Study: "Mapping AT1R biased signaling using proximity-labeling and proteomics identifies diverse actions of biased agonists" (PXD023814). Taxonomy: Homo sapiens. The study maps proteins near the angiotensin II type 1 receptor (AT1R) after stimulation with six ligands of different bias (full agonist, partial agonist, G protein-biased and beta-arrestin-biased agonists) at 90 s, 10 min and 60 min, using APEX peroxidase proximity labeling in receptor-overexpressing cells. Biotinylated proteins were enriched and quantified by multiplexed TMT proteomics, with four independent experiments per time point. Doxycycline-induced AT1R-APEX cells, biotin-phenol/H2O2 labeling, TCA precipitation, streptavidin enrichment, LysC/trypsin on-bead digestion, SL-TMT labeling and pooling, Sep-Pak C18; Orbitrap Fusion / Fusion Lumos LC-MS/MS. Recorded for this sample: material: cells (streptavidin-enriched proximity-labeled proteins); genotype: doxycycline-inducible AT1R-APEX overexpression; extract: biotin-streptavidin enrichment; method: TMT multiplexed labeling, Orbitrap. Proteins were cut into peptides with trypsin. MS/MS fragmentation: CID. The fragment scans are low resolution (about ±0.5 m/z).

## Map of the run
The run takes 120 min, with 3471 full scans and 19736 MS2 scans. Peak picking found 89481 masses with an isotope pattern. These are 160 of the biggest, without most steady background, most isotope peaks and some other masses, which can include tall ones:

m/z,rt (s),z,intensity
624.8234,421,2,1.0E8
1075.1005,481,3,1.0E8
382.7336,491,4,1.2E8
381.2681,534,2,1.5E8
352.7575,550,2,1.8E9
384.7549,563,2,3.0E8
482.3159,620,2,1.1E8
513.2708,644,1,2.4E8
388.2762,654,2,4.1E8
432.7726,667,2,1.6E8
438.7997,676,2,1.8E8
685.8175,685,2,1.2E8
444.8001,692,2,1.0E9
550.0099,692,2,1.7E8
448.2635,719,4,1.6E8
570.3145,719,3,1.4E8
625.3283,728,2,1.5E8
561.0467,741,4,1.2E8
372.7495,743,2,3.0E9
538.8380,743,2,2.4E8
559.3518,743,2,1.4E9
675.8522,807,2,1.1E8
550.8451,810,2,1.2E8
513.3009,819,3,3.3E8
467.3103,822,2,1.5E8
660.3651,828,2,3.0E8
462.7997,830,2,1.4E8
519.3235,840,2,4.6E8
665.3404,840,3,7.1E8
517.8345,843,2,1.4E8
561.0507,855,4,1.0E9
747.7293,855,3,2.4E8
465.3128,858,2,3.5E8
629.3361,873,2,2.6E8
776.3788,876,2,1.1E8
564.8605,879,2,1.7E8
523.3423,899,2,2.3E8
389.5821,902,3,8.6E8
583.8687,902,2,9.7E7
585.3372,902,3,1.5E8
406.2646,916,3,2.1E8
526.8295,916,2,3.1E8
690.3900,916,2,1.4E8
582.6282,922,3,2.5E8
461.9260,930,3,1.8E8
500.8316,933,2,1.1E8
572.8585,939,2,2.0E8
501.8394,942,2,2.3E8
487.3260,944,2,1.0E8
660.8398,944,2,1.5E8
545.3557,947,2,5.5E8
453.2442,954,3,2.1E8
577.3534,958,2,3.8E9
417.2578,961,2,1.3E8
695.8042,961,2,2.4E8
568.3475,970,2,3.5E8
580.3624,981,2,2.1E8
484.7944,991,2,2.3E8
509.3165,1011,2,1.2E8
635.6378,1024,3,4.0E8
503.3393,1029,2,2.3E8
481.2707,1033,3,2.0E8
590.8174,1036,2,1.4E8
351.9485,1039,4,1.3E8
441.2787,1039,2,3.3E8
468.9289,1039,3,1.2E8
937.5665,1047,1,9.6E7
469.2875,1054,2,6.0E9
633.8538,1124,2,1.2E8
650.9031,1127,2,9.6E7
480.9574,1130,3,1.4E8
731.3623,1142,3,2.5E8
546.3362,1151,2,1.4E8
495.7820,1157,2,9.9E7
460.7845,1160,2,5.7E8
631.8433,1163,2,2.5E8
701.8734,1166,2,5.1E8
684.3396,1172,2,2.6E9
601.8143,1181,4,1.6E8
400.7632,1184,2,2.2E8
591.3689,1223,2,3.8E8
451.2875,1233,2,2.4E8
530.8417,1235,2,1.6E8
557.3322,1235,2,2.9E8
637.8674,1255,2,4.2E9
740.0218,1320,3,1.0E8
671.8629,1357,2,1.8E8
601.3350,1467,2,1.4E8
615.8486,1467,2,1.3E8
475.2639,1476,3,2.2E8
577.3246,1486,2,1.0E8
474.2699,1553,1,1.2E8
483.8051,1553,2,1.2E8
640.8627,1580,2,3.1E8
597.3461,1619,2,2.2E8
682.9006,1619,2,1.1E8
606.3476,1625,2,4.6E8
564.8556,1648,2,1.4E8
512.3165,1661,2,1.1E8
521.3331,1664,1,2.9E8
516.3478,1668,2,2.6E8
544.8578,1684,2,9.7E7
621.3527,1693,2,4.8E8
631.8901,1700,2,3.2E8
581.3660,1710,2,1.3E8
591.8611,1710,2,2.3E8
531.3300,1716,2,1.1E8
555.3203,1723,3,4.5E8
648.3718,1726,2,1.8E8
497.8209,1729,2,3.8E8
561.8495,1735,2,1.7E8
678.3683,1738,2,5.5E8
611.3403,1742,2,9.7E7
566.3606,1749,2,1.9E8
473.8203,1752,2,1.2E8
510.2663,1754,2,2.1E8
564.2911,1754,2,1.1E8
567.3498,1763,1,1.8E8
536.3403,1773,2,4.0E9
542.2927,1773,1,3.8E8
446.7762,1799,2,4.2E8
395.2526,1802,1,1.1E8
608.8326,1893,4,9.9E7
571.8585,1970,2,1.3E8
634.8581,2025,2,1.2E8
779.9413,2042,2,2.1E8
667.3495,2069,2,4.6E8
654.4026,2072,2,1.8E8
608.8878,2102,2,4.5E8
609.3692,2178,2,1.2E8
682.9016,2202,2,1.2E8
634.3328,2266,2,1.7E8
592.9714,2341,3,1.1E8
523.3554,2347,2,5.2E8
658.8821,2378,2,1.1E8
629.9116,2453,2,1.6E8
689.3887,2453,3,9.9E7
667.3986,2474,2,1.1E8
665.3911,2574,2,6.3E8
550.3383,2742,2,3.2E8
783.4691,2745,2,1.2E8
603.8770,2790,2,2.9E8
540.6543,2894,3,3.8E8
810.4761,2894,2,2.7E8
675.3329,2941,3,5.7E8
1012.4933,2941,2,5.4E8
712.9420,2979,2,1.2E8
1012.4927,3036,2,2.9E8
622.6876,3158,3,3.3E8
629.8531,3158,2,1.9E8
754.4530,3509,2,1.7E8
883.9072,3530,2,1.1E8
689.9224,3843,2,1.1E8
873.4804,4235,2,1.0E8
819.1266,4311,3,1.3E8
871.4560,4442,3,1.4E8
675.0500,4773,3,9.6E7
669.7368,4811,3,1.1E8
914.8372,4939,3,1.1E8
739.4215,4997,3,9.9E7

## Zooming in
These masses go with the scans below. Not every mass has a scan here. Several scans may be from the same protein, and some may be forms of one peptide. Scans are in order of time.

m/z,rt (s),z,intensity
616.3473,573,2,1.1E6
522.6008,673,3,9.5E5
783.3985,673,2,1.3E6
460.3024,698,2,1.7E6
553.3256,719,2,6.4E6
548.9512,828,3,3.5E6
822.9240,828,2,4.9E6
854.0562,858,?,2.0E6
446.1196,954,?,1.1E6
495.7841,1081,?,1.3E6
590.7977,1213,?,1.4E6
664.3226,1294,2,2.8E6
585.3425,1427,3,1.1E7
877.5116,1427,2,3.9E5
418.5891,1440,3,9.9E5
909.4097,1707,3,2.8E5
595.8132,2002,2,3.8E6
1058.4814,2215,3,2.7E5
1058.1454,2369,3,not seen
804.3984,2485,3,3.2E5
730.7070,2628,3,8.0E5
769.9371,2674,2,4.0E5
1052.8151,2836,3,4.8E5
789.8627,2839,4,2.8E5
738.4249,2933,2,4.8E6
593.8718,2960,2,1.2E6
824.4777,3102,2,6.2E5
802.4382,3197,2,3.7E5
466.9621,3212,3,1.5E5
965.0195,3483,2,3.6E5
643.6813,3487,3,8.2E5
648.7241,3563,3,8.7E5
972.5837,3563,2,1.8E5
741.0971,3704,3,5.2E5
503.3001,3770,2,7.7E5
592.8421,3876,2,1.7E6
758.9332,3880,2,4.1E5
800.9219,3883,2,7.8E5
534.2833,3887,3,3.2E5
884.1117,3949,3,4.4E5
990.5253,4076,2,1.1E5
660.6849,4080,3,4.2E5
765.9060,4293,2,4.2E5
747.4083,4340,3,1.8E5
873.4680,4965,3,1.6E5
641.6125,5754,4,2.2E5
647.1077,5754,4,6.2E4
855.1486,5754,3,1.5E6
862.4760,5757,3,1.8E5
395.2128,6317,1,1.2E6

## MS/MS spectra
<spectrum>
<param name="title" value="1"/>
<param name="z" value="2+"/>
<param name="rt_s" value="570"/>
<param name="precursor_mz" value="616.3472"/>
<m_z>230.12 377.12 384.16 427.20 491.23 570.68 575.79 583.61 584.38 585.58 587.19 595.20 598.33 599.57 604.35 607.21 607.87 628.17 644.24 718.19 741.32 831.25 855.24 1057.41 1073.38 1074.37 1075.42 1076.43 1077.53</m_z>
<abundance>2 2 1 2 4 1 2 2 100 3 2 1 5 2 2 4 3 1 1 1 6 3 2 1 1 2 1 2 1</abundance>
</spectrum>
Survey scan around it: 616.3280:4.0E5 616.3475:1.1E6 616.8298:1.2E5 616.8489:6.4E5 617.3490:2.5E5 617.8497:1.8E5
Peak identities:
y6 741.32
b2 +(tmt)-M(ox)N 491.23
precursor-H2O++ 607.21
Ranking:
1) (tmt)-M(ox)NPGPGGK(tmt): 90%

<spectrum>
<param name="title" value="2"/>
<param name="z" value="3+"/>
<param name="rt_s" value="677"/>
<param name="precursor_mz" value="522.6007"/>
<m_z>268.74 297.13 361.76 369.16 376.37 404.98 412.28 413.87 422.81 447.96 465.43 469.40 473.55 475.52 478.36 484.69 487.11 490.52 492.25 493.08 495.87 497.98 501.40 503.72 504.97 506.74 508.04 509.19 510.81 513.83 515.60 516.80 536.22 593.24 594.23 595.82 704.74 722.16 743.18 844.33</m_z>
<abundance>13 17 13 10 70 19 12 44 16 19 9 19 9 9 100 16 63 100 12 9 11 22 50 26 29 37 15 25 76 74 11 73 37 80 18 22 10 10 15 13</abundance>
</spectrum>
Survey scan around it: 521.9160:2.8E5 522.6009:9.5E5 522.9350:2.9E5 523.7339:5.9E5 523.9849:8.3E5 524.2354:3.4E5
Peak identities:
y1 +K(tmt) 376.37
y2 +C(cam) 536.22
y2++ 268.74
y3 +G 593.24
y3++ 297.13
y4 +E 722.16
y4++ 361.76
y5++ +T 412.28
b5 743.18
b6 +T 844.33
b6++ 422.81
b7++ +E 487.11
b8++ +G 515.60
b3-H2O 509.19
b6-H2O++ 413.87
b7-H2O++ 478.36
b8-H2O++ 506.74
precursor-H2O+++ 516.80
y3 M+1 594.23
Ranking:
1) (tmt)-EPADTTEGC(cam)K(tmt): 99%

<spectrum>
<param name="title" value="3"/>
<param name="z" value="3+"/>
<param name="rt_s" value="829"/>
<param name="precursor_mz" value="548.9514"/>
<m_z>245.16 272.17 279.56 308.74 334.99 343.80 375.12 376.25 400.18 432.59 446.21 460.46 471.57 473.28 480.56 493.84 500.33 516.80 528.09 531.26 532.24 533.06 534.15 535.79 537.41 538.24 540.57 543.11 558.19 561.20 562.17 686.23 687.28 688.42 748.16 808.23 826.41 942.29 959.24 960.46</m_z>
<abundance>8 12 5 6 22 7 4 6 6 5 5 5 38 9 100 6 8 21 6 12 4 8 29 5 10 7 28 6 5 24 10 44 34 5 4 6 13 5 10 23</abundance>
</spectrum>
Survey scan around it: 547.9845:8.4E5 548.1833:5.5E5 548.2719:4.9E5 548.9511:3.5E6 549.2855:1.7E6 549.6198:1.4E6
Peak identities:
y3 +AER 375.12
y4 +A 446.21
y5 +D 561.20
y9 959.24
y9++ 480.56
b2 +(tmt)-AV 400.18
b4 +AS 558.19
b5 +Q 686.23
y9-NH3 942.29
b9-H2O++ or b9-NH3++ 534.15
y5 M+1 562.17
Ranking:
1) (tmt)-AVASQPDSVDAAER: 99%

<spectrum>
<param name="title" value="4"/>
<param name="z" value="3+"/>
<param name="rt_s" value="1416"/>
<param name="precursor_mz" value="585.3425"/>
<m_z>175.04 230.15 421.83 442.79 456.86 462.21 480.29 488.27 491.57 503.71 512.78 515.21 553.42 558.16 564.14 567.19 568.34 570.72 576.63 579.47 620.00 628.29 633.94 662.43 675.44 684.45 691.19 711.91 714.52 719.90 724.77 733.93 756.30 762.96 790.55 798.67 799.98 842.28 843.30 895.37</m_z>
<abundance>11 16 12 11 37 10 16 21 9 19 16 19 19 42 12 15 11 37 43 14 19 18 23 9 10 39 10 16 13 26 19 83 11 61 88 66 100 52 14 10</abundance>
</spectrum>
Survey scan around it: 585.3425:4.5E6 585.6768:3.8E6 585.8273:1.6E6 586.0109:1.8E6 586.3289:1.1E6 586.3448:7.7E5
Peak identities:
y1 +R 175.04
y4 +TVI 488.27
y7 +PQE 842.28
y7++ 421.83
y9++ +QR 564.14
y12++ +STL 714.52
b3 +(tmt)-PST 515.21
b4 +L 628.29
b5 +Q 756.30
b6++ +R 456.86
b9++ +PQE 633.94
b10++ +T 684.45
b11++ +V 733.93
b12++ +I 790.55
b10-H2O++ 675.44
precursor-H2O+++ 579.47
y7 M+1 843.30
Ranking:
1) (tmt)-PSTLQRPQETVIR: 99%

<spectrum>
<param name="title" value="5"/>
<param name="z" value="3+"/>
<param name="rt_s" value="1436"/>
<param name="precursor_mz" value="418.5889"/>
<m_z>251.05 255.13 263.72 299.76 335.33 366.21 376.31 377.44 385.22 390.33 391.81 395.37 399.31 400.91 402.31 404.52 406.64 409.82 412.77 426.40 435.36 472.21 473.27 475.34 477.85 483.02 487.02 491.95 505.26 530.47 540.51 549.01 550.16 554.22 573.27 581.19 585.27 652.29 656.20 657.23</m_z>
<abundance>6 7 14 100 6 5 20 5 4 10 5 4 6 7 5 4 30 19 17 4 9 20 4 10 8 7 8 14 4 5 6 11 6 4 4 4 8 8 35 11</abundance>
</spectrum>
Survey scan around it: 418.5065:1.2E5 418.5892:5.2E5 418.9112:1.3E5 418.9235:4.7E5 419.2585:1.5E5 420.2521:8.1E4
Peak identities:
y3 +LPR 385.22
y4 +S 472.21
y5 +L 585.27
y6 +A 656.20
b3++ +(tmt)-RPD 299.76
b5++ +AL 391.81
b6++ +S 435.36
b7++ +L 491.95
b3-NH3 581.19
precursor-H2O+++ 412.77
y4 M+1 473.27
y6 M+1 657.23
Ranking:
1) (tmt)-RPDALSLPR: 99%

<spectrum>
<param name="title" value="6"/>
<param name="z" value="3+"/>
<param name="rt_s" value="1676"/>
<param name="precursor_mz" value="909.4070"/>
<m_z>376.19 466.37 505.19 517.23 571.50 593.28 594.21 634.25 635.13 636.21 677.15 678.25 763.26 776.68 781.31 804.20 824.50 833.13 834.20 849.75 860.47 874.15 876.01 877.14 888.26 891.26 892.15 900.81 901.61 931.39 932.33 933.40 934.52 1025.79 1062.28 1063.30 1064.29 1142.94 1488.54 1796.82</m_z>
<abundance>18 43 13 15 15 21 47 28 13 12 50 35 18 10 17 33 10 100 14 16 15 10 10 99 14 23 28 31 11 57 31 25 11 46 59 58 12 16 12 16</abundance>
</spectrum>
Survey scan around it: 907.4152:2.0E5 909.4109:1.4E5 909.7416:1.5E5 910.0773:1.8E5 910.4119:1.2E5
Peak identities:
y1 +K(tmt) 376.19
y2 +E 505.19
y3 +E 634.25
y4 +E 763.26
y6 +PA 931.39
y6++ 466.37
y8++ +PL 571.50
y13++ 833.13
y16++ +PC(cam)Q 1025.79
b3 +(tmt)-SEA 517.23
b4 +C(cam) 677.15
b7 +PC(cam)Q 1062.28
b14-H3PO4++ 849.75
y14-NH3++ or y14-H2O++ 888.26
precursor-H3PO4+++ 877.14
y3 M+1 635.13
y6 M+1 932.33
Ranking:
1) (tmt)-SEAC(cam)PC(cam)QPDSGS(ph)PLPAEEEK(tmt): 80%
2) (tmt)-SEAC(cam)PC(cam)QPDS(ph)GSPLPAEEEK(tmt): 15%

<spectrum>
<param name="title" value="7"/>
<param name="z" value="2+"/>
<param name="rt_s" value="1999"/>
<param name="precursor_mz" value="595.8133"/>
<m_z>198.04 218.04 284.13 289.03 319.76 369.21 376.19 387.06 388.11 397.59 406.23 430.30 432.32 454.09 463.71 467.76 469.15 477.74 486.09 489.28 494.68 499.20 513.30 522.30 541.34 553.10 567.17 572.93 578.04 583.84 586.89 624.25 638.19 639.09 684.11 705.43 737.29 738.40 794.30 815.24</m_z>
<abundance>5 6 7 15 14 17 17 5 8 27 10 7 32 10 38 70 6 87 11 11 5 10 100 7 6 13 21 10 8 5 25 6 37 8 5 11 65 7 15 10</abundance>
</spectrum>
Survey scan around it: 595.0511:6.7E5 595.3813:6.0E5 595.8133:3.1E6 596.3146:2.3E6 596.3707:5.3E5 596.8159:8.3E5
Peak identities:
y4 454.09
y5 +V 553.10
y6 +A 624.25
b2 +(tmt)-LS 430.30
b3 +H 567.17
b4 +A 638.19
b4++ 319.76
b5 +V 737.29
b5++ 369.21
b6 +G 794.30
b6++ 397.59
b7++ +C(cam) 477.74
b8++ +A 513.30
precursor-H2O++ 586.89
b4 M+1 639.09
b5 M+1 738.40
Ranking:
1) (tmt)-LSHAVGC(cam)AF: 99%

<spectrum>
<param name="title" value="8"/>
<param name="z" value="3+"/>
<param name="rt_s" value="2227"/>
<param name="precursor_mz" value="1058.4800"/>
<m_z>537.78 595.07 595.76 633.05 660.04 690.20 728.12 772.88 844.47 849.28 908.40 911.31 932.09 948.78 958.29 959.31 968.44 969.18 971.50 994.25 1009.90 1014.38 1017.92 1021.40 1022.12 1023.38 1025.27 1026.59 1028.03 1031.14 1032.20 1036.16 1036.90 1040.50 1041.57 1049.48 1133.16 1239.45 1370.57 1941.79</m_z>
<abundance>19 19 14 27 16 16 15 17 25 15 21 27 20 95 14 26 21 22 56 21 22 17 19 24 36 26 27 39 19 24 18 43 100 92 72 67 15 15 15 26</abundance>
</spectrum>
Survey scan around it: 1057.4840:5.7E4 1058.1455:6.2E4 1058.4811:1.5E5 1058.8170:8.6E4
Peak identities:
y7 908.40
y8 +D 1023.38
y17++ 1049.48
b5++ 537.78
b6++ +D 595.07
b7++ +E 660.04
b11++ 911.31
b12++ +D 968.44
b15++ +DVD 1133.16
b4 or b12-H2O++ 959.31
Ranking:
1) (tmt)-QK(tmt)DEDDEEEEDDDVDTMLIM(ox)QR isolated at M+1: 55%
2) (tmt)-QK(tmt)DEDDEEEEDDDVDTM(ox)LIMQR isolated at M+1: 35%

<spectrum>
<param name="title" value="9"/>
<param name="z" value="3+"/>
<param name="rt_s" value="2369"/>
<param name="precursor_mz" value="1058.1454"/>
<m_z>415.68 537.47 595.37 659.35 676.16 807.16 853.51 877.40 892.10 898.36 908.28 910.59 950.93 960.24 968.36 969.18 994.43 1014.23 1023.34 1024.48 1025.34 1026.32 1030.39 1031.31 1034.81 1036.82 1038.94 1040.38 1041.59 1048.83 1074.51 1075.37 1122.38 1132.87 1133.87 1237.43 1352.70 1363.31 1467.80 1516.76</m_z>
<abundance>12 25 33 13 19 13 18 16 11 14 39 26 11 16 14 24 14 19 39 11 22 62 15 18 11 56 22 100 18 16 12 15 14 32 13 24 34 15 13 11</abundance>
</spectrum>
Peak identities:
y5 676.16
y6 +M 807.16
y7 +T 908.28
y8 +D 1023.34
y9 +V 1122.38
y10 +D 1237.43
b3++ +(tmt)-QK(tmt)D 415.68
b5 +ED 1074.51
b6++ +D 595.37
b10++ 853.51
b11++ +D 910.59
b12++ +D 968.36
b13++ +D 1026.32
b14++ +V 1075.37
b15++ +D 1132.87
y8 M+1 1024.48
Ranking:
1) (tmt)-QK(tmt)DEDDEEEEDDDVDTMLIM(ox)QR: 75%
2) (tmt)-QK(tmt)DEDDEEEEDDDVDTM(ox)LIMQR: 20%

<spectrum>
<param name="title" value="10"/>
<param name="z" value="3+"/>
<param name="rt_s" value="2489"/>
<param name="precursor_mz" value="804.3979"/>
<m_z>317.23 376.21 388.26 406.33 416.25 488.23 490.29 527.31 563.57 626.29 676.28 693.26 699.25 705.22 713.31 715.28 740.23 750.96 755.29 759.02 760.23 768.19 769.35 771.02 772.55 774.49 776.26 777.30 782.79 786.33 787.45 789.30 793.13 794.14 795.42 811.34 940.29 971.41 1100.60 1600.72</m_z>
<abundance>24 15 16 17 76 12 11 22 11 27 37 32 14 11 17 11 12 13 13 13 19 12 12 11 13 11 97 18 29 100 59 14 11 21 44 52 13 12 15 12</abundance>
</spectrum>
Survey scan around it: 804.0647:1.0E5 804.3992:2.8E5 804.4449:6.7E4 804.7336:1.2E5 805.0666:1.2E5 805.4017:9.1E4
Peak identities:
y7 811.34
y7++ 406.33
y8 +E 940.29
y10++ +GQ 563.57
b4 713.31
b6 +EE 971.41
b7 +E 1100.60
b12 1600.72
y14-H2O++ 776.26
Ranking:
1) (tmt)-QELLEEEGEGQEPPLEAER: 90%

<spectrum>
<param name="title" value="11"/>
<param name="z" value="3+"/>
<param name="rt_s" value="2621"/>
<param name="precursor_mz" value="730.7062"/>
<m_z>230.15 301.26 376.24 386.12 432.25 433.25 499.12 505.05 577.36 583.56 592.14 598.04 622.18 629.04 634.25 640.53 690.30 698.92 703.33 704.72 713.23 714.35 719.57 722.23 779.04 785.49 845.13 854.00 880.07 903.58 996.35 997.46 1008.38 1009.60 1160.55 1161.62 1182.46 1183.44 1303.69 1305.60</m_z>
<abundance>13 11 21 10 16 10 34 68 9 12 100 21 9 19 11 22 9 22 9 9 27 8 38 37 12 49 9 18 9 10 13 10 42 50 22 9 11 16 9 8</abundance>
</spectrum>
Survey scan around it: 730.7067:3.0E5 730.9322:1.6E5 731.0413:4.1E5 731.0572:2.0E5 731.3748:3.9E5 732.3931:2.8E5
Peak identities:
y1 +K(tmt) 376.24
y2 +E 505.05
y3 +E 634.25
y6 +PNY 1008.38
y7++ +W 598.04
y12++ 880.07
b2 +(tmt)-MA 432.25
b7 996.35
b7++ 499.12
b8 +W 1182.46
b8++ 592.14
b9++ +P 640.53
b11++ +NY 779.04
b7 M+1 997.46
Ranking:
1) (tmt)-MAPPQNQWPNYEEK(tmt): 90%

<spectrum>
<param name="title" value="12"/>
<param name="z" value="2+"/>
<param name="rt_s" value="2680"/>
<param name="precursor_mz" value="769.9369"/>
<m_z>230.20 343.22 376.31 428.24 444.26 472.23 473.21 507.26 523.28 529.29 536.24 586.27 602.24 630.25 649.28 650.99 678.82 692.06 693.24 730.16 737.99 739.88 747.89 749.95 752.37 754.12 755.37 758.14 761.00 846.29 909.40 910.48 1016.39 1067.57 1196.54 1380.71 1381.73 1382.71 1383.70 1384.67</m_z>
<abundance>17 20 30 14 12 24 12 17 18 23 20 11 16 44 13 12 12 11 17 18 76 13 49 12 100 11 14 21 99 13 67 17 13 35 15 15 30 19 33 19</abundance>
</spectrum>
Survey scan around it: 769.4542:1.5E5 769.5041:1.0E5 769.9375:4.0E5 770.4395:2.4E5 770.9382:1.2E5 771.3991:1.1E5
Peak identities:
y1 +K(tmt) 376.31
y2 +C(cam) 536.24
y3 +L 649.28
y5 +PY 909.40
y7 +GT 1067.57
y8 +E 1196.54
b1 +(tmt)-L 343.22
b2 +E 472.23
b3 +G 529.29
b4 +T 630.25
a2 444.26
precursor-H2O++ 761.00
y5 M+1 910.48
Ranking:
1) (tmt)-LEGTPYLC(cam)K(tmt): 99%

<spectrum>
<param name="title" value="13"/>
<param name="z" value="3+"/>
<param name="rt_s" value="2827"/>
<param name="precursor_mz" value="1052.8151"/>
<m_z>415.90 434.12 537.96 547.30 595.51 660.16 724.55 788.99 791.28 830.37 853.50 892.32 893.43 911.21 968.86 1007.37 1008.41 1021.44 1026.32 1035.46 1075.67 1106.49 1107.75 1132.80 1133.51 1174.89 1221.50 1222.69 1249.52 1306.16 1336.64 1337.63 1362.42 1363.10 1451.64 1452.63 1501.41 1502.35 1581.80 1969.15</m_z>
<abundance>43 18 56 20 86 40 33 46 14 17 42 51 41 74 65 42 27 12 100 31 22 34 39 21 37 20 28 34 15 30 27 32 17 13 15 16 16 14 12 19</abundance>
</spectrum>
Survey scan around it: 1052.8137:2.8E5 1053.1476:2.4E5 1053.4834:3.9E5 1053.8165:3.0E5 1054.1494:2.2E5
Peak identities:
y3 +MQR 434.12
y4 +I 547.30
y6 +ML 791.28
y7 +T 892.32
y8 +D 1007.37
y9 +V 1106.49
y10 +D 1221.50
y11 +D 1336.64
y12 +D 1451.64
b3 +(tmt)-QK(tmt)D 830.37
b3++ 415.90
b5++ +ED 537.96
b6++ +D 595.51
b8++ +EE 724.55
b9++ +E 788.99
b10++ +E 853.50
b11++ +D 911.21
b12++ +D 968.86
b13++ +D 1026.32
b14++ +V 1075.67
b15++ +D 1132.80
b17++ +TM 1249.52
b19++ +LI 1362.42
b16-NH3++ or b16-H2O++ 1174.89
y8 M+1 1008.41
y12 M+1 1452.63
Ranking:
1) (tmt)-QK(tmt)DEDDEEEEDDDVDTMLIMQR: 99%

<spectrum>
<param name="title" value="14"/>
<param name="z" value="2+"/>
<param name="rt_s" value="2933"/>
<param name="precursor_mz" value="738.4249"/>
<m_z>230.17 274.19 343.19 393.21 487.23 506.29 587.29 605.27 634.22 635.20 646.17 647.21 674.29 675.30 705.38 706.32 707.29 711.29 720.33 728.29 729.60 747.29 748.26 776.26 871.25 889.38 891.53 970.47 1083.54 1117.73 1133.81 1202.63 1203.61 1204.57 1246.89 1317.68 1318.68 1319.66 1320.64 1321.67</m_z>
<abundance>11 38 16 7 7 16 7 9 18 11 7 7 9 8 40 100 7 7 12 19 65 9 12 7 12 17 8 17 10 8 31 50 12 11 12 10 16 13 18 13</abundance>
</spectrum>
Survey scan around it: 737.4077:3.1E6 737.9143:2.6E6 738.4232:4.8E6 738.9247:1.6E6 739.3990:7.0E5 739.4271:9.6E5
Peak identities:
y2 +VR 274.19
y9 970.47
b1 +(tmt)-I 343.19
b2 +Y 506.29
b3 +V 605.27
b5 +GN 776.26
b6 +L 889.38
b9 +PTD 1202.63
precursor-H2O++ 729.60
b9 M+1 1203.61
Ranking:
1) (tmt)-IYVGNLPTDVR: 85%
2) (tmt)-YLSVQALEAPR: 10%

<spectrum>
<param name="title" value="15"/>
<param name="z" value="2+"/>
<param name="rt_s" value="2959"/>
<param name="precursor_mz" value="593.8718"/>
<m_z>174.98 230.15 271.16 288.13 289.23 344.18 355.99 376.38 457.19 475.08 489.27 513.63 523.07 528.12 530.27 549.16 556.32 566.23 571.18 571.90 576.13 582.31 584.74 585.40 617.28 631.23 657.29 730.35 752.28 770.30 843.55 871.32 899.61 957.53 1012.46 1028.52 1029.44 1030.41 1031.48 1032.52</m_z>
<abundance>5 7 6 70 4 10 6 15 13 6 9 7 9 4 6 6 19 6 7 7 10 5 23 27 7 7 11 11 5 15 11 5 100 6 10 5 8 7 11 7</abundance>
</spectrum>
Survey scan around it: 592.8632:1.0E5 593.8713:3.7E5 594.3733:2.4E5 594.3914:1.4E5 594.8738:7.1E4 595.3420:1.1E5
Peak identities:
y1 +R 174.98
y2 +L 288.13
y4 +LE 530.27
y5 +T 631.23
y6 +V 730.35
y7 +L 843.55
b1 +(tmt)-N 344.18
b2 +L 457.19
b3 +V 556.32
b4 +T 657.29
b5 +L 770.30
b6 +E 899.61
b7 +L 1012.46
y2-NH3 271.16
b5-H2O 752.28
a3 528.12
precursor-H2O++ 584.74
Ranking:
1) (tmt)-NLVTLELR: 99%

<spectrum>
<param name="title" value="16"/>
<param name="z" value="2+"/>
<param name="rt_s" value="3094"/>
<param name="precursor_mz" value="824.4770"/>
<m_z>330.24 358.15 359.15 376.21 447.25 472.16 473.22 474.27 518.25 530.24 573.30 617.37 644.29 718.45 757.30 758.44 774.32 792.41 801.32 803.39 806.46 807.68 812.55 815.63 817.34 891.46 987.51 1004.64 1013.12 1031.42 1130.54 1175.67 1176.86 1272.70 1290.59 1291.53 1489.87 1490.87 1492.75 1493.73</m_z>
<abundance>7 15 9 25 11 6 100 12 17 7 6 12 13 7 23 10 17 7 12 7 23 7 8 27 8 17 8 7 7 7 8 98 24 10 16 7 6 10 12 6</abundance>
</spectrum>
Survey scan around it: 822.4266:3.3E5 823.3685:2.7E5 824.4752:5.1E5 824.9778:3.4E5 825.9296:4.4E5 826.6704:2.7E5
Peak identities:
y1 +K(tmt) 376.21
y2 +A 447.25
y3 +A 518.25
y4 +V 617.37
y6 +SI 817.34
y8 +GL 987.51
y10 +GM 1175.67
y11 +N(deam) 1290.59
b1 +(tmt)-Q 358.15
b2 +N(deam) 473.22
b3 +G 530.24
b5 +MG 718.45
b8 +LSI 1031.42
b9 +V 1130.54
b4-NH3 644.29
a1 330.24
a6 803.39
b11 or y11-H2O 1272.70
precursor-H2O++ 815.63
b2 M+1 474.27
y10 M+1 1176.86
y11 M+1 1291.53
Ranking:
1) (tmt)-QN(deam)GMGLSIVAAK(tmt): 98%

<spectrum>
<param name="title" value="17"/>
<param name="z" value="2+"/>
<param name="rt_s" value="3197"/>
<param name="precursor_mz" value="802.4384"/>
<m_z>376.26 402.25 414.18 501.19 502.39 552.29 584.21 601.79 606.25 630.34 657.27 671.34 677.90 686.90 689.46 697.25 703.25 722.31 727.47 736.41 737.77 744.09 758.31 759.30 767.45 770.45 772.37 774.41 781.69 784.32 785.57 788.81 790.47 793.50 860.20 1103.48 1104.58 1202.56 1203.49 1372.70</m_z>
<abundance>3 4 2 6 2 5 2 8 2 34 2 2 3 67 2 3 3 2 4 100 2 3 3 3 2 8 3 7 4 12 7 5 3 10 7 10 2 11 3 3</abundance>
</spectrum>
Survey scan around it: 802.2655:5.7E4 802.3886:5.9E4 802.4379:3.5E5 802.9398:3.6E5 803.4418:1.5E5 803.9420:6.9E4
Peak identities:
y4 402.25
y5 +V 501.19
y7 +GV 657.27
b2 +(tmt)-AI 414.18
b5 +NC(cam)A 759.30
b9 1103.48
b10 +V 1202.56
b12 +GL 1372.70
b4-NH3 671.34
precursor-H2O++ 793.50
b9 M+1 1104.58
b10 M+1 1203.49
Ranking:
1) (tmt)-AINC(cam)ATSGVVGLVN: 90%

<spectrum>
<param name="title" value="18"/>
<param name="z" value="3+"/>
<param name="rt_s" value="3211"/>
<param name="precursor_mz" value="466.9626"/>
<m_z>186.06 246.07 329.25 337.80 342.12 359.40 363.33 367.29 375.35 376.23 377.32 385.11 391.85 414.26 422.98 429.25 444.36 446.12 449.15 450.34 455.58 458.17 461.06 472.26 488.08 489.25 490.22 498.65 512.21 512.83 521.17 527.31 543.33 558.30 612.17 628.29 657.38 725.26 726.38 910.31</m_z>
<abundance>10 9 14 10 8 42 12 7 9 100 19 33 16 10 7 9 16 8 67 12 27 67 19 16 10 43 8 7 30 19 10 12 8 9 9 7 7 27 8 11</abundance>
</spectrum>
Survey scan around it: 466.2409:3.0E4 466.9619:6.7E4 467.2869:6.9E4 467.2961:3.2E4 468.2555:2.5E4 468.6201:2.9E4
Peak identities:
y1 +K(tmt) 376.23
y2 +L 489.25
y4++ +GQ 337.80
y6++ +GI 422.98
b4 612.17
b5 +I 725.26
b5++ 363.33
b6++ +G 391.85
b7 +Q 910.31
b7++ 455.58
b8++ +L 512.21
y2-NH3 472.26
y4-NH3 657.38
a3 527.31
precursor-H2O+++ 461.06
y1 M+1 377.32
y2 M+1 490.22
b5 M+1 726.38
Ranking:
1) (tmt)-LPDGIGQLK(tmt): 99%

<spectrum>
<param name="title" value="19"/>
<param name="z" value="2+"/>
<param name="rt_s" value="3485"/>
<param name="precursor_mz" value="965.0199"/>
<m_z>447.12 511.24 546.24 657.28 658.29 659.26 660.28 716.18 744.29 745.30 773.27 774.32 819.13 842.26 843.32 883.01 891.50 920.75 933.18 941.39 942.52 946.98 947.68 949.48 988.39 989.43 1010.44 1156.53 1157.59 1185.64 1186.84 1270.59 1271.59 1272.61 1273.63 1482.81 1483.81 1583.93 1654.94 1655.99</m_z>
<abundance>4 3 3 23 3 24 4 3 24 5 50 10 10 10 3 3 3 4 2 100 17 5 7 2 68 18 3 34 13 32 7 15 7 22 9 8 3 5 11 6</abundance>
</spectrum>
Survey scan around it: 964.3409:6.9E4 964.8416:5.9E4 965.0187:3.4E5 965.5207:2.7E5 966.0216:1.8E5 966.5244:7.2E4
Peak identities:
y4 447.12
y6 +PL 657.28
y7 +S 744.29
y8 +F 891.50
y9 +P 988.39
y11 +PA 1156.53
y12 +N 1270.59
b3 +(tmt)-TQS 546.24
b4 +L 659.26
b5 +N 773.27
b7 +PA 941.39
b9 +PF 1185.64
b10 +S 1272.61
b12 +PL 1482.81
b13 +T 1583.93
b14 +A 1654.94
a6 842.26
a8 1010.44
y6 M+1 658.29
b4 M+1 660.28
b5 M+1 774.32
b7 M+1 942.52
y9 M+1 989.43
y11 M+1 1157.59
y12 M+1 1271.59
b10 M+1 1273.63
b12 M+1 1483.81
b14 M+1 1655.99
Ranking:
1) (tmt)-TQSLNPAPFSPLTAQQ: 99%

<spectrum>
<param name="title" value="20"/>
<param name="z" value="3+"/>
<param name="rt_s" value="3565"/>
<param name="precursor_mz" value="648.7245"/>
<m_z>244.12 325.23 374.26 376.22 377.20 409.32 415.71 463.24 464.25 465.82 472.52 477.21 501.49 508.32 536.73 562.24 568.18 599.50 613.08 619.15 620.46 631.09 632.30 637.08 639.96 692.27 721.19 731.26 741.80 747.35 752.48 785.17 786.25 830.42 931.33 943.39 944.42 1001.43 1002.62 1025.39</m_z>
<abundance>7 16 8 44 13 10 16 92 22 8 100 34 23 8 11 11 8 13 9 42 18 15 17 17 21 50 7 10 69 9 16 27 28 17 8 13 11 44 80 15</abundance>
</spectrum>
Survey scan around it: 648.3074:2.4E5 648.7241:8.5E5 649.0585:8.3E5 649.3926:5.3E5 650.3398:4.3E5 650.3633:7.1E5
Peak identities:
y1 +K(tmt) 376.22
y2 +S 463.24
y3 +V 562.24
y4 +G 619.15
y5 +Q 747.35
y5++ 374.26
y7 +PV 943.39
y7++ 472.52
y10++ +PLA 613.08
b5++ 409.32
b6++ +L 465.82
b7 +A 1001.43
b7++ 501.49
b9++ +PV 599.50
b11++ +QG 692.27
b12++ +V 741.80
b13++ +S 785.17
y1 M+1 377.20
y2 M+1 464.25
Ranking:
1) (tmt)-VVYEPLAPVQGVSK(tmt): 99%

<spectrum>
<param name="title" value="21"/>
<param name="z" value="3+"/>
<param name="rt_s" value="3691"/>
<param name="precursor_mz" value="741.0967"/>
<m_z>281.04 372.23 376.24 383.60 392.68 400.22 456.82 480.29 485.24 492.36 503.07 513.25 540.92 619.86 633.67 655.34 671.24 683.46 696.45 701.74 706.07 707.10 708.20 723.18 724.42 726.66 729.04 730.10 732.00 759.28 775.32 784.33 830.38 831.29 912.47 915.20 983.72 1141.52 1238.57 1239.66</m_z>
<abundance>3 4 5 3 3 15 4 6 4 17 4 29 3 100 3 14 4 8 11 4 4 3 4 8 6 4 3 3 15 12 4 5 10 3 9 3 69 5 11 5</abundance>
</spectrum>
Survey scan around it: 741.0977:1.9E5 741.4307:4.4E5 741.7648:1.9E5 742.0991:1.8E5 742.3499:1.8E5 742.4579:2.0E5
Peak identities:
y5++ 281.04
y7 +PT 759.28
y8 +A 830.38
y11 +PDV 1141.52
y12 +P 1238.57
y12++ 619.86
y13++ +A 655.34
b4 671.24
b5 +L 784.33
b6 +Q 912.47
b7 +A 983.72
b7++ 492.36
b11++ 696.45
b12++ +A 732.00
y8 M+1 831.29
y12 M+1 1239.66
Ranking:
1) (tmt)-VIQTLQAPPDVAPTSVTVR: 90%

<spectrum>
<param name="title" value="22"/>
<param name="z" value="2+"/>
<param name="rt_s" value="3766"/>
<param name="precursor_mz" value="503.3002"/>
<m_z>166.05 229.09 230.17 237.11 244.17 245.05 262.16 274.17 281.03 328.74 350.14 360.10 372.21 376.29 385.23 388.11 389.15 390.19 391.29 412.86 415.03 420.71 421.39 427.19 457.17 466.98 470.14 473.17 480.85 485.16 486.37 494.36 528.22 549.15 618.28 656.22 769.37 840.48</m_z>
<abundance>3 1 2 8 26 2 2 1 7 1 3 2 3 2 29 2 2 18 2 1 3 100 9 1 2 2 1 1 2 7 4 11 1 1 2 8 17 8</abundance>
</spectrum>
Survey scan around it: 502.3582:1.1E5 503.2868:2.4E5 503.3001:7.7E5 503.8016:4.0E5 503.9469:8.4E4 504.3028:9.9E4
Peak identities:
y1 +F 166.05
y2 +A 237.11
y3 +L 350.14
y4 +A 421.39
b2 +(tmt)-NI 457.17
b5 +AGA 656.22
b6 +L 769.37
b7 +A 840.48
precursor-H2O++ 494.36
Ranking:
1) (tmt)-NIAGALAF: 99%

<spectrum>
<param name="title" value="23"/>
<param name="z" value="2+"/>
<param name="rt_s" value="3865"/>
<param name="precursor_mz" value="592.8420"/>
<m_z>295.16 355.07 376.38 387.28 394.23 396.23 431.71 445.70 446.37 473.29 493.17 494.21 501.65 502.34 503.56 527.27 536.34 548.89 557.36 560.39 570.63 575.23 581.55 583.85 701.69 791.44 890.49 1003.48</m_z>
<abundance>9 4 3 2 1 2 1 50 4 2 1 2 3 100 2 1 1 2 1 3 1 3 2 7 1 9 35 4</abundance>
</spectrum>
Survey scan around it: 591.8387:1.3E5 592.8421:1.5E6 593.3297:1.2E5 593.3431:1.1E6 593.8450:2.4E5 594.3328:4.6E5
Peak identities:
y2 +LY 295.16
y3 +V 394.23
b5 791.44
b6 +V 890.49
b7 +L 1003.48
precursor-H2O++ 583.85
Ranking:
1) (tmt)-LSPTYVLY: 99%

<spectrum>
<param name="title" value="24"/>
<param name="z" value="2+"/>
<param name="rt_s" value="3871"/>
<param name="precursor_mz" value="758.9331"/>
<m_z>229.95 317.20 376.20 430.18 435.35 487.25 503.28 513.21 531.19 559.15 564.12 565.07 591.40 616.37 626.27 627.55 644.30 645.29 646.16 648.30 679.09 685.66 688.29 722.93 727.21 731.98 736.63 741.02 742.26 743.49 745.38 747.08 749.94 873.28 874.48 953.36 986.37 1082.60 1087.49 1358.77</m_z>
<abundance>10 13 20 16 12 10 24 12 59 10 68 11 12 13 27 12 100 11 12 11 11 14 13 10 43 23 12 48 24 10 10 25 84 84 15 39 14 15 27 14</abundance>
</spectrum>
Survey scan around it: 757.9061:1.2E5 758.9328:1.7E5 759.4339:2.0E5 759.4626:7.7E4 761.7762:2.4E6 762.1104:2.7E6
Peak identities:
y4 564.12
y5 +D 679.09
y7 +PP 873.28
y8 +L 986.37
y9 +T 1087.49
b1 +(tmt)-S 317.20
b2 +I 430.18
b3 +T 531.19
b4 +L 644.30
b7 +PPD 953.36
b8 +E 1082.60
b3-H2O 513.21
b4-H2O 626.27
a3 503.28
a4 616.37
precursor-H2O++ 749.94
y4 M+1 565.07
b4 M+1 645.29
Ranking:
1) (tmt)-SITLPPDEIFR: 99%

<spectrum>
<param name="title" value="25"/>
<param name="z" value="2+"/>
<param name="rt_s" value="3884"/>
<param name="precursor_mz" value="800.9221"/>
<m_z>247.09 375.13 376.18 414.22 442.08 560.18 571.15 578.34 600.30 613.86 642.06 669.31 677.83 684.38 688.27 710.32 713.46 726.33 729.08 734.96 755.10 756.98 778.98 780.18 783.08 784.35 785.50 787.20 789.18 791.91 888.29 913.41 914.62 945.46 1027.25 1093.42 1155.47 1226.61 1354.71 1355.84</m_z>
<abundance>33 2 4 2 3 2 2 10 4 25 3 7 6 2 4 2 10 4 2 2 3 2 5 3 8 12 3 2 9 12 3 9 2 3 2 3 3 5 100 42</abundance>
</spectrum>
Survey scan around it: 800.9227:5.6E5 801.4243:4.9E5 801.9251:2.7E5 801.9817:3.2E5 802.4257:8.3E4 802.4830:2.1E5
Peak identities:
y2 +PM 247.09
y3 +Q 375.13
y6 +NQA 688.27
y8 +AE 888.29
b2 +(tmt)-AL 414.22
b3 +W 600.30
b4 +L 713.46
b5 +A 784.35
b6 +E 913.41
b8 +NQ 1155.47
b9 +A 1226.61
b10 +Q 1354.71
precursor-H2O++ 791.91
b5 M+1 785.50
b10 M+1 1355.84
Ranking:
1) (tmt)-ALWLAENQAQPM: 99%

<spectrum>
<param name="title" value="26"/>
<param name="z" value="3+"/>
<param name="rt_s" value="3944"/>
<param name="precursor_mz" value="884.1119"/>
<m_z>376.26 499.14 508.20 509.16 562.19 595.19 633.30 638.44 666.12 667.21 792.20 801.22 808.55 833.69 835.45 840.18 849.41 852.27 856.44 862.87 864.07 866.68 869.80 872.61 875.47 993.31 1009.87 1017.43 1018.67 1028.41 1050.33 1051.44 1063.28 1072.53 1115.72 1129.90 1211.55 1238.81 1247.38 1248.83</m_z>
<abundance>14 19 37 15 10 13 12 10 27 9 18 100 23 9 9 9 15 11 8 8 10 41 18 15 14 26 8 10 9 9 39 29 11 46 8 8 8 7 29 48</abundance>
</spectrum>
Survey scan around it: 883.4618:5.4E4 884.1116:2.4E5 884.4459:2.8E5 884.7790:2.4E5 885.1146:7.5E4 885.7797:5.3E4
Peak identities: no ion series assigned
Ranking: unidentified

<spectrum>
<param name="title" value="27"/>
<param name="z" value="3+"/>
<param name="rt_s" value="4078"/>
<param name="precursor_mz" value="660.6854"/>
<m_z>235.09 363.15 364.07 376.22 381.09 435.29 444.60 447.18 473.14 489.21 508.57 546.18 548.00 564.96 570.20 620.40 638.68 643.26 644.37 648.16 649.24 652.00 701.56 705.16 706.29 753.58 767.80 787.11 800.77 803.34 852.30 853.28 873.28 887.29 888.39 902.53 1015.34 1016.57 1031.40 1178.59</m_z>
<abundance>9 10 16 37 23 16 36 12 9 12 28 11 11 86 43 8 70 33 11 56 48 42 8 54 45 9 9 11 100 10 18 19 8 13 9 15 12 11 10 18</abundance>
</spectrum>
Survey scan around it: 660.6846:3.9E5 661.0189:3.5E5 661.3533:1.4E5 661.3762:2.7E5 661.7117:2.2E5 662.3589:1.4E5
Peak identities:
y3 +QPH 381.09
y6 +PGI 648.16
y7 +G 705.16
y8 +F 852.30
b6 887.29
b7 +Q 1015.34
b8++ +L 564.96
b9++ +F 638.68
b13++ 800.77
y3-NH3 364.07
b6 M+1 888.39
Ranking:
1) (tmt)-LDDNSIQLFGPGIQPH: 90%

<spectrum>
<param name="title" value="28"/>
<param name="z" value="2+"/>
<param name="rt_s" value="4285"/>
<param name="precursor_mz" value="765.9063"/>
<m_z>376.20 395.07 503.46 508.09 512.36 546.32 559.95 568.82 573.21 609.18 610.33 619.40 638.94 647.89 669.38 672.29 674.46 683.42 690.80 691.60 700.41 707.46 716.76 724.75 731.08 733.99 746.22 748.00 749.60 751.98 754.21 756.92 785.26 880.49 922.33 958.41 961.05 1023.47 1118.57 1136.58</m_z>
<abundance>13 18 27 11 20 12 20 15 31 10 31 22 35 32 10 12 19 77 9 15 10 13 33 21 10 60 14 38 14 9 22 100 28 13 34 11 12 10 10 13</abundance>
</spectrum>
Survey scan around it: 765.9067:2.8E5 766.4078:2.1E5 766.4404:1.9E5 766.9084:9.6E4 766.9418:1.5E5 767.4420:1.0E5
Peak identities:
y4 395.07
y5 +L 508.09
y6 +T 609.18
y7 +H 746.22
y9 +VL 958.41
b3 +(tmt)-IDD 573.21
b4 +V 672.29
b5 +L 785.26
b6 +H 922.33
b7 +T 1023.47
b7++ 512.36
b8 +L 1136.58
b8++ 568.82
b9++ +T 619.40
b10++ +G 647.89
b11++ +A 683.42
b8-H2O 1118.57
precursor-H2O++ 756.92
Ranking:
1) (tmt)-IDDVLHTLTGAM(ox): 99%

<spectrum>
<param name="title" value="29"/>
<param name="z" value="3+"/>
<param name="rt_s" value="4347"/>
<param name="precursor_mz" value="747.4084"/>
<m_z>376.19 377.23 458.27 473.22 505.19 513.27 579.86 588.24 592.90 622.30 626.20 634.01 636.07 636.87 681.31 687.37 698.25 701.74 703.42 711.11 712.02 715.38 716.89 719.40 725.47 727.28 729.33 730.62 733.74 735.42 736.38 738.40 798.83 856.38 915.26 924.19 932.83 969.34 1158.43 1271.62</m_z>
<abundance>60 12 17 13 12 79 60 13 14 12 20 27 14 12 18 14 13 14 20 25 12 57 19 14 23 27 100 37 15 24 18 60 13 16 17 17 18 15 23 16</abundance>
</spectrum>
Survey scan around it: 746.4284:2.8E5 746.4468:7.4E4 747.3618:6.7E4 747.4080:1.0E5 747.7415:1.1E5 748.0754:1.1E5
Peak identities:
y1 +K(tmt) 376.19
y2 +H 513.27
y3 +L 626.20
y4 +T 727.28
y5 +E 856.38
y6 +L 969.34
b4 729.33
b5 +W 915.26
b7 +NE 1158.43
b7++ 579.86
b8 +L 1271.62
b8++ 636.07
b11-H2O++ 798.83
y1 M+1 377.23
Ranking:
1) (tmt)-QENQWNELLETLHK(tmt): 99%

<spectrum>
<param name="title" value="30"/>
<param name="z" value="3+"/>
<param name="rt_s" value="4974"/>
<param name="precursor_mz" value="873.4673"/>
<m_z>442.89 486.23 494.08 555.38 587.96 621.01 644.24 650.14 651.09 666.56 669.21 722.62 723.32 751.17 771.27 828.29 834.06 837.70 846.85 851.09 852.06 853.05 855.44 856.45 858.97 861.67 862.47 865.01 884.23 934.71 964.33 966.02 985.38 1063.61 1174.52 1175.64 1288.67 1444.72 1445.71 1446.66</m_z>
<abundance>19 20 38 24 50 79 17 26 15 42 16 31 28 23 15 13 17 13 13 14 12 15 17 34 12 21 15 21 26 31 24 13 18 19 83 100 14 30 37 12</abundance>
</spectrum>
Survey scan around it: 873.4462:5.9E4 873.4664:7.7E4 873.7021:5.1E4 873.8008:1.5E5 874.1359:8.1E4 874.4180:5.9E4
Peak identities:
y4 494.08
y6 +GV 650.14
y7 +T 751.17
y9 +NV 964.33
y11 +PI 1174.52
y11++ 587.96
b6 884.23
b6++ 442.89
b7++ +S 486.23
b11 1444.72
b11++ 722.62
b13++ +PI 828.29
b15++ +NV 934.71
b16++ +T 985.38
y16-H2O++ 858.97
y12++ or a4 644.24
b5 or b12++ 771.27
Ranking:
1) (tmt)-QDAQVISSC(cam)IIPINVTGVGFDR: 90%

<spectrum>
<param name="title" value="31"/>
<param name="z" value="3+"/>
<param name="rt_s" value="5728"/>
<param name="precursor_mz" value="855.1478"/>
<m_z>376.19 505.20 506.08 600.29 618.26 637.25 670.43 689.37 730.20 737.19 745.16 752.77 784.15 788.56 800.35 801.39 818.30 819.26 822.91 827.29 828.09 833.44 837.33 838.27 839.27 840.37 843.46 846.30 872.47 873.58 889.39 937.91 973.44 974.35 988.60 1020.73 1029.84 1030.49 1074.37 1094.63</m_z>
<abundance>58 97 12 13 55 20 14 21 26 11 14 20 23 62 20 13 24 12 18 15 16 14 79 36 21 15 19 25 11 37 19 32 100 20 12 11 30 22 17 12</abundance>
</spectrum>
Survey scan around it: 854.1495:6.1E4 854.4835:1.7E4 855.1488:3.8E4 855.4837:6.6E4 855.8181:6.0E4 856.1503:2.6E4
Peak identities:
y1 +K(tmt) 376.19
y2 +E 505.20
y3 +L 618.26
y4 +A 689.37
y5 +E 818.30
y6 +A 889.39
y7 +V 988.60
y12++ 745.16
b8 1074.37
b12++ 752.77
b13++ +A 788.56
b15++ +VA 873.58
b16++ +E 937.91
b17++ +A 973.44
b18++ +L 1029.84
b19++ +E 1094.63
y3-H2O 600.29
y5-H2O 800.35
b4 or b11-H2O++ 670.43
y2 M+1 506.08
y5 M+1 819.26
Ranking:
1) (tmt)-TILLSTTDPADFAVAEALEK(tmt): 90%

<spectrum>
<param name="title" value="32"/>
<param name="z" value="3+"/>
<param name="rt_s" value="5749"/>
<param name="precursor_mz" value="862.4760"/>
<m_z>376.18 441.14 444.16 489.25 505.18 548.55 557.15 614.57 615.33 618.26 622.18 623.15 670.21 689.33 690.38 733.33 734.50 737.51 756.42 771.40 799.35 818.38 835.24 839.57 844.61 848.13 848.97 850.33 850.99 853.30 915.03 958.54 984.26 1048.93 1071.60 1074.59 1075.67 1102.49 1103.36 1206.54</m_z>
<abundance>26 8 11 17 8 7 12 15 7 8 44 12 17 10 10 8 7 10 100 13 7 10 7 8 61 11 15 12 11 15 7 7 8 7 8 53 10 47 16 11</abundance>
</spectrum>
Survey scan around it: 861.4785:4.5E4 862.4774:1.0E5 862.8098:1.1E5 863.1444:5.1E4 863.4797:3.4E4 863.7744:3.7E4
Relative to scan 31, this peptide measures about 21.98 Da heavier. The peaks in common include scan 31's b8, y1, y2, y3, y4 and y5. Moved by the same mass, divided by the ion's charge: that scan's b13++ to 799.35, b17++ to 984.26, y12++ to 756.42.
Peak identities:
y1 +K(tmt) 376.18
y2 +E 505.18
y3 +L 618.26
y4 +A 689.33
y5 +E 818.38
y9 1206.54
y12++ +PAD(na) 756.42
y15++ +TTD 915.03
y16++ +S 958.54
y18++ +LL 1071.60
b2 +(tmt)-TI 444.16
b3 +L 557.15
b8 1074.59
b10++ +PA 622.18
b13++ +D(na)FA 799.35
b14++ +V 848.97
b17++ +AEA 984.26
b8 M+1 1075.67
Ranking:
1) (tmt)-TILLSTTDPADFAVAEALEK(tmt), carrying a sodium ion in place of a proton (+21.982 Da) at an undetermined site: 90%

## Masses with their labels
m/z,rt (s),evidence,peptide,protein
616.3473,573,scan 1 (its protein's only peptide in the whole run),(tmt)-M(ox)NPGPGGK(tmt),SLC19A1 (rests on one peptide)
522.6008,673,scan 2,(tmt)-EPADTTEGC(cam)K(tmt),CRACD
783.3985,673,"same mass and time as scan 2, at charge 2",(tmt)-EPADTTEGC(cam)K(tmt),CRACD
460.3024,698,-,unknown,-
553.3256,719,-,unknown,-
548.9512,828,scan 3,(tmt)-AVASQPDSVDAAER,PANK4
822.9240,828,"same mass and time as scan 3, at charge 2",(tmt)-AVASQPDSVDAAER,PANK4
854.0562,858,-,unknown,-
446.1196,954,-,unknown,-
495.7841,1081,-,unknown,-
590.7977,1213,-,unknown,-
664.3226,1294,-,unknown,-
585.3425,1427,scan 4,(tmt)-PSTLQRPQETVIR,AFDN
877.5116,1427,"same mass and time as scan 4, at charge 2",(tmt)-PSTLQRPQETVIR,AFDN
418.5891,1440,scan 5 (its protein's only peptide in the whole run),(tmt)-RPDALSLPR,GLI2 (rests on one peptide)
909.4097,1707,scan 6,(tmt)-SEAC(cam)PC(cam)QPDSGS(ph)PLPAEEEK(tmt) (site uncertain),SCRIB
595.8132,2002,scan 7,(tmt)-LSHAVGC(cam)AF,NUMB (or a close relative)
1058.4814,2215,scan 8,(tmt)-QK(tmt)DEDDEEEEDDDVDTMLIM(ox)QR isolated at M+1 (site uncertain),AFDN
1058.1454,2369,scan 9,(tmt)-QK(tmt)DEDDEEEEDDDVDTMLIM(ox)QR (site uncertain),AFDN
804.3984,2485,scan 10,(tmt)-QELLEEEGEGQEPPLEAER,CRACD
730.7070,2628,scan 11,(tmt)-MAPPQNQWPNYEEK(tmt),AFDN
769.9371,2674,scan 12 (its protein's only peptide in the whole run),(tmt)-LEGTPYLC(cam)K(tmt),DIP2A (rests on one peptide)
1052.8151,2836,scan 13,(tmt)-QK(tmt)DEDDEEEEDDDVDTMLIMQR,AFDN
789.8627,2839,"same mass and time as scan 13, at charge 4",(tmt)-QK(tmt)DEDDEEEEDDDVDTMLIMQR,AFDN
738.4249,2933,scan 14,(tmt)-IYVGNLPTDVR,-
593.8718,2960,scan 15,(tmt)-NLVTLELR,SCRIB
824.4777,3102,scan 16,(tmt)-QN(deam)GMGLSIVAAK(tmt),AFDN
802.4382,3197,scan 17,(tmt)-AINC(cam)ATSGVVGLVN,FASN
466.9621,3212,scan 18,(tmt)-LPDGIGQLK(tmt),SCRIB
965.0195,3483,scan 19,(tmt)-TQSLNPAPFSPLTAQQ,AFDN
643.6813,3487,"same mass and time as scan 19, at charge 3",(tmt)-TQSLNPAPFSPLTAQQ,AFDN
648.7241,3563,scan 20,(tmt)-VVYEPLAPVQGVSK(tmt),SDK1
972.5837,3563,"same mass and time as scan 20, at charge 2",(tmt)-VVYEPLAPVQGVSK(tmt),SDK1
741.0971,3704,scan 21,(tmt)-VIQTLQAPPDVAPTSVTVR,SDK1
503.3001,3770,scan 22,(tmt)-NIAGALAF,AFDN
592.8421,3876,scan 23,(tmt)-LSPTYVLY,AFDN
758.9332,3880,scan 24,(tmt)-SITLPPDEIFR,PANK4
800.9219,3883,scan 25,(tmt)-ALWLAENQAQPM,SCRIB
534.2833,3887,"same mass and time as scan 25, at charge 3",(tmt)-ALWLAENQAQPM,SCRIB
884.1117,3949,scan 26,unknown,-
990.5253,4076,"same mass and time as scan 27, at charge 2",(tmt)-LDDNSIQLFGPGIQPH,AFDN
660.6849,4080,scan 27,(tmt)-LDDNSIQLFGPGIQPH,AFDN
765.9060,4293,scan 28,(tmt)-IDDVLHTLTGAM(ox),AFDN
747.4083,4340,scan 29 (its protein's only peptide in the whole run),(tmt)-QENQWNELLETLHK(tmt),DENND1A (rests on one peptide)
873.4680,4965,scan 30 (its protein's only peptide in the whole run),(tmt)-QDAQVISSC(cam)IIPINVTGVGFDR,NHS (rests on one peptide)
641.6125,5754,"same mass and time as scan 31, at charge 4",(tmt)-TILLSTTDPADFAVAEALEK(tmt),AFDN
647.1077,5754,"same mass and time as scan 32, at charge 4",(tmt)-TILLSTTDPADFAVAEALEK(tmt) + a sodium ion in place of a proton (+21.982 Da) (site open),AFDN
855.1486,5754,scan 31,(tmt)-TILLSTTDPADFAVAEALEK(tmt),AFDN
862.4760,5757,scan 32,(tmt)-TILLSTTDPADFAVAEALEK(tmt) with a sodium ion in place of a proton (+21.982 Da) (unlocalised),AFDN
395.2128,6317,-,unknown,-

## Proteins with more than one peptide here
- Scans 2 and 10: 2 peptides of Capping protein-inhibiting regulator of actin dynamics (CRACD, Q6ZU35). These scans cover residues 267-285 and 781-790 of its 1233 residues.
- Scans 3 and 24: 2 peptides of 4'-phosphopantetheine phosphatase (PANK4, Q9NVE7). These scans cover residues 19-29 and 463-476 of its 773 residues.
- Scans 4, 8, 9, 11, 13, 16, 19, 22, 23, 27, 28, 31 and 32: 10 peptides of Afadin (AFDN, P55196). These scans cover residues 265-284, 433-448, 632-639, 683-690, 759-770, 1015-1026, 1242-1255, 1446-1461, 1467-1479 and 1575-1596 of its 1824 residues.
- Scans 6, 15, 18 and 25: 4 peptides of Protein scribble homolog (SCRIB, Q14160). These scans cover residues 152-159, 258-266, 384-395 and 493-512 of its 1655 residues.
- Scans 20 and 21: 2 peptides of Protein sidekick-1 (SDK1, Q7Z5N4). These scans cover residues 1165-1183 and 1837-1850 of its 2213 residues.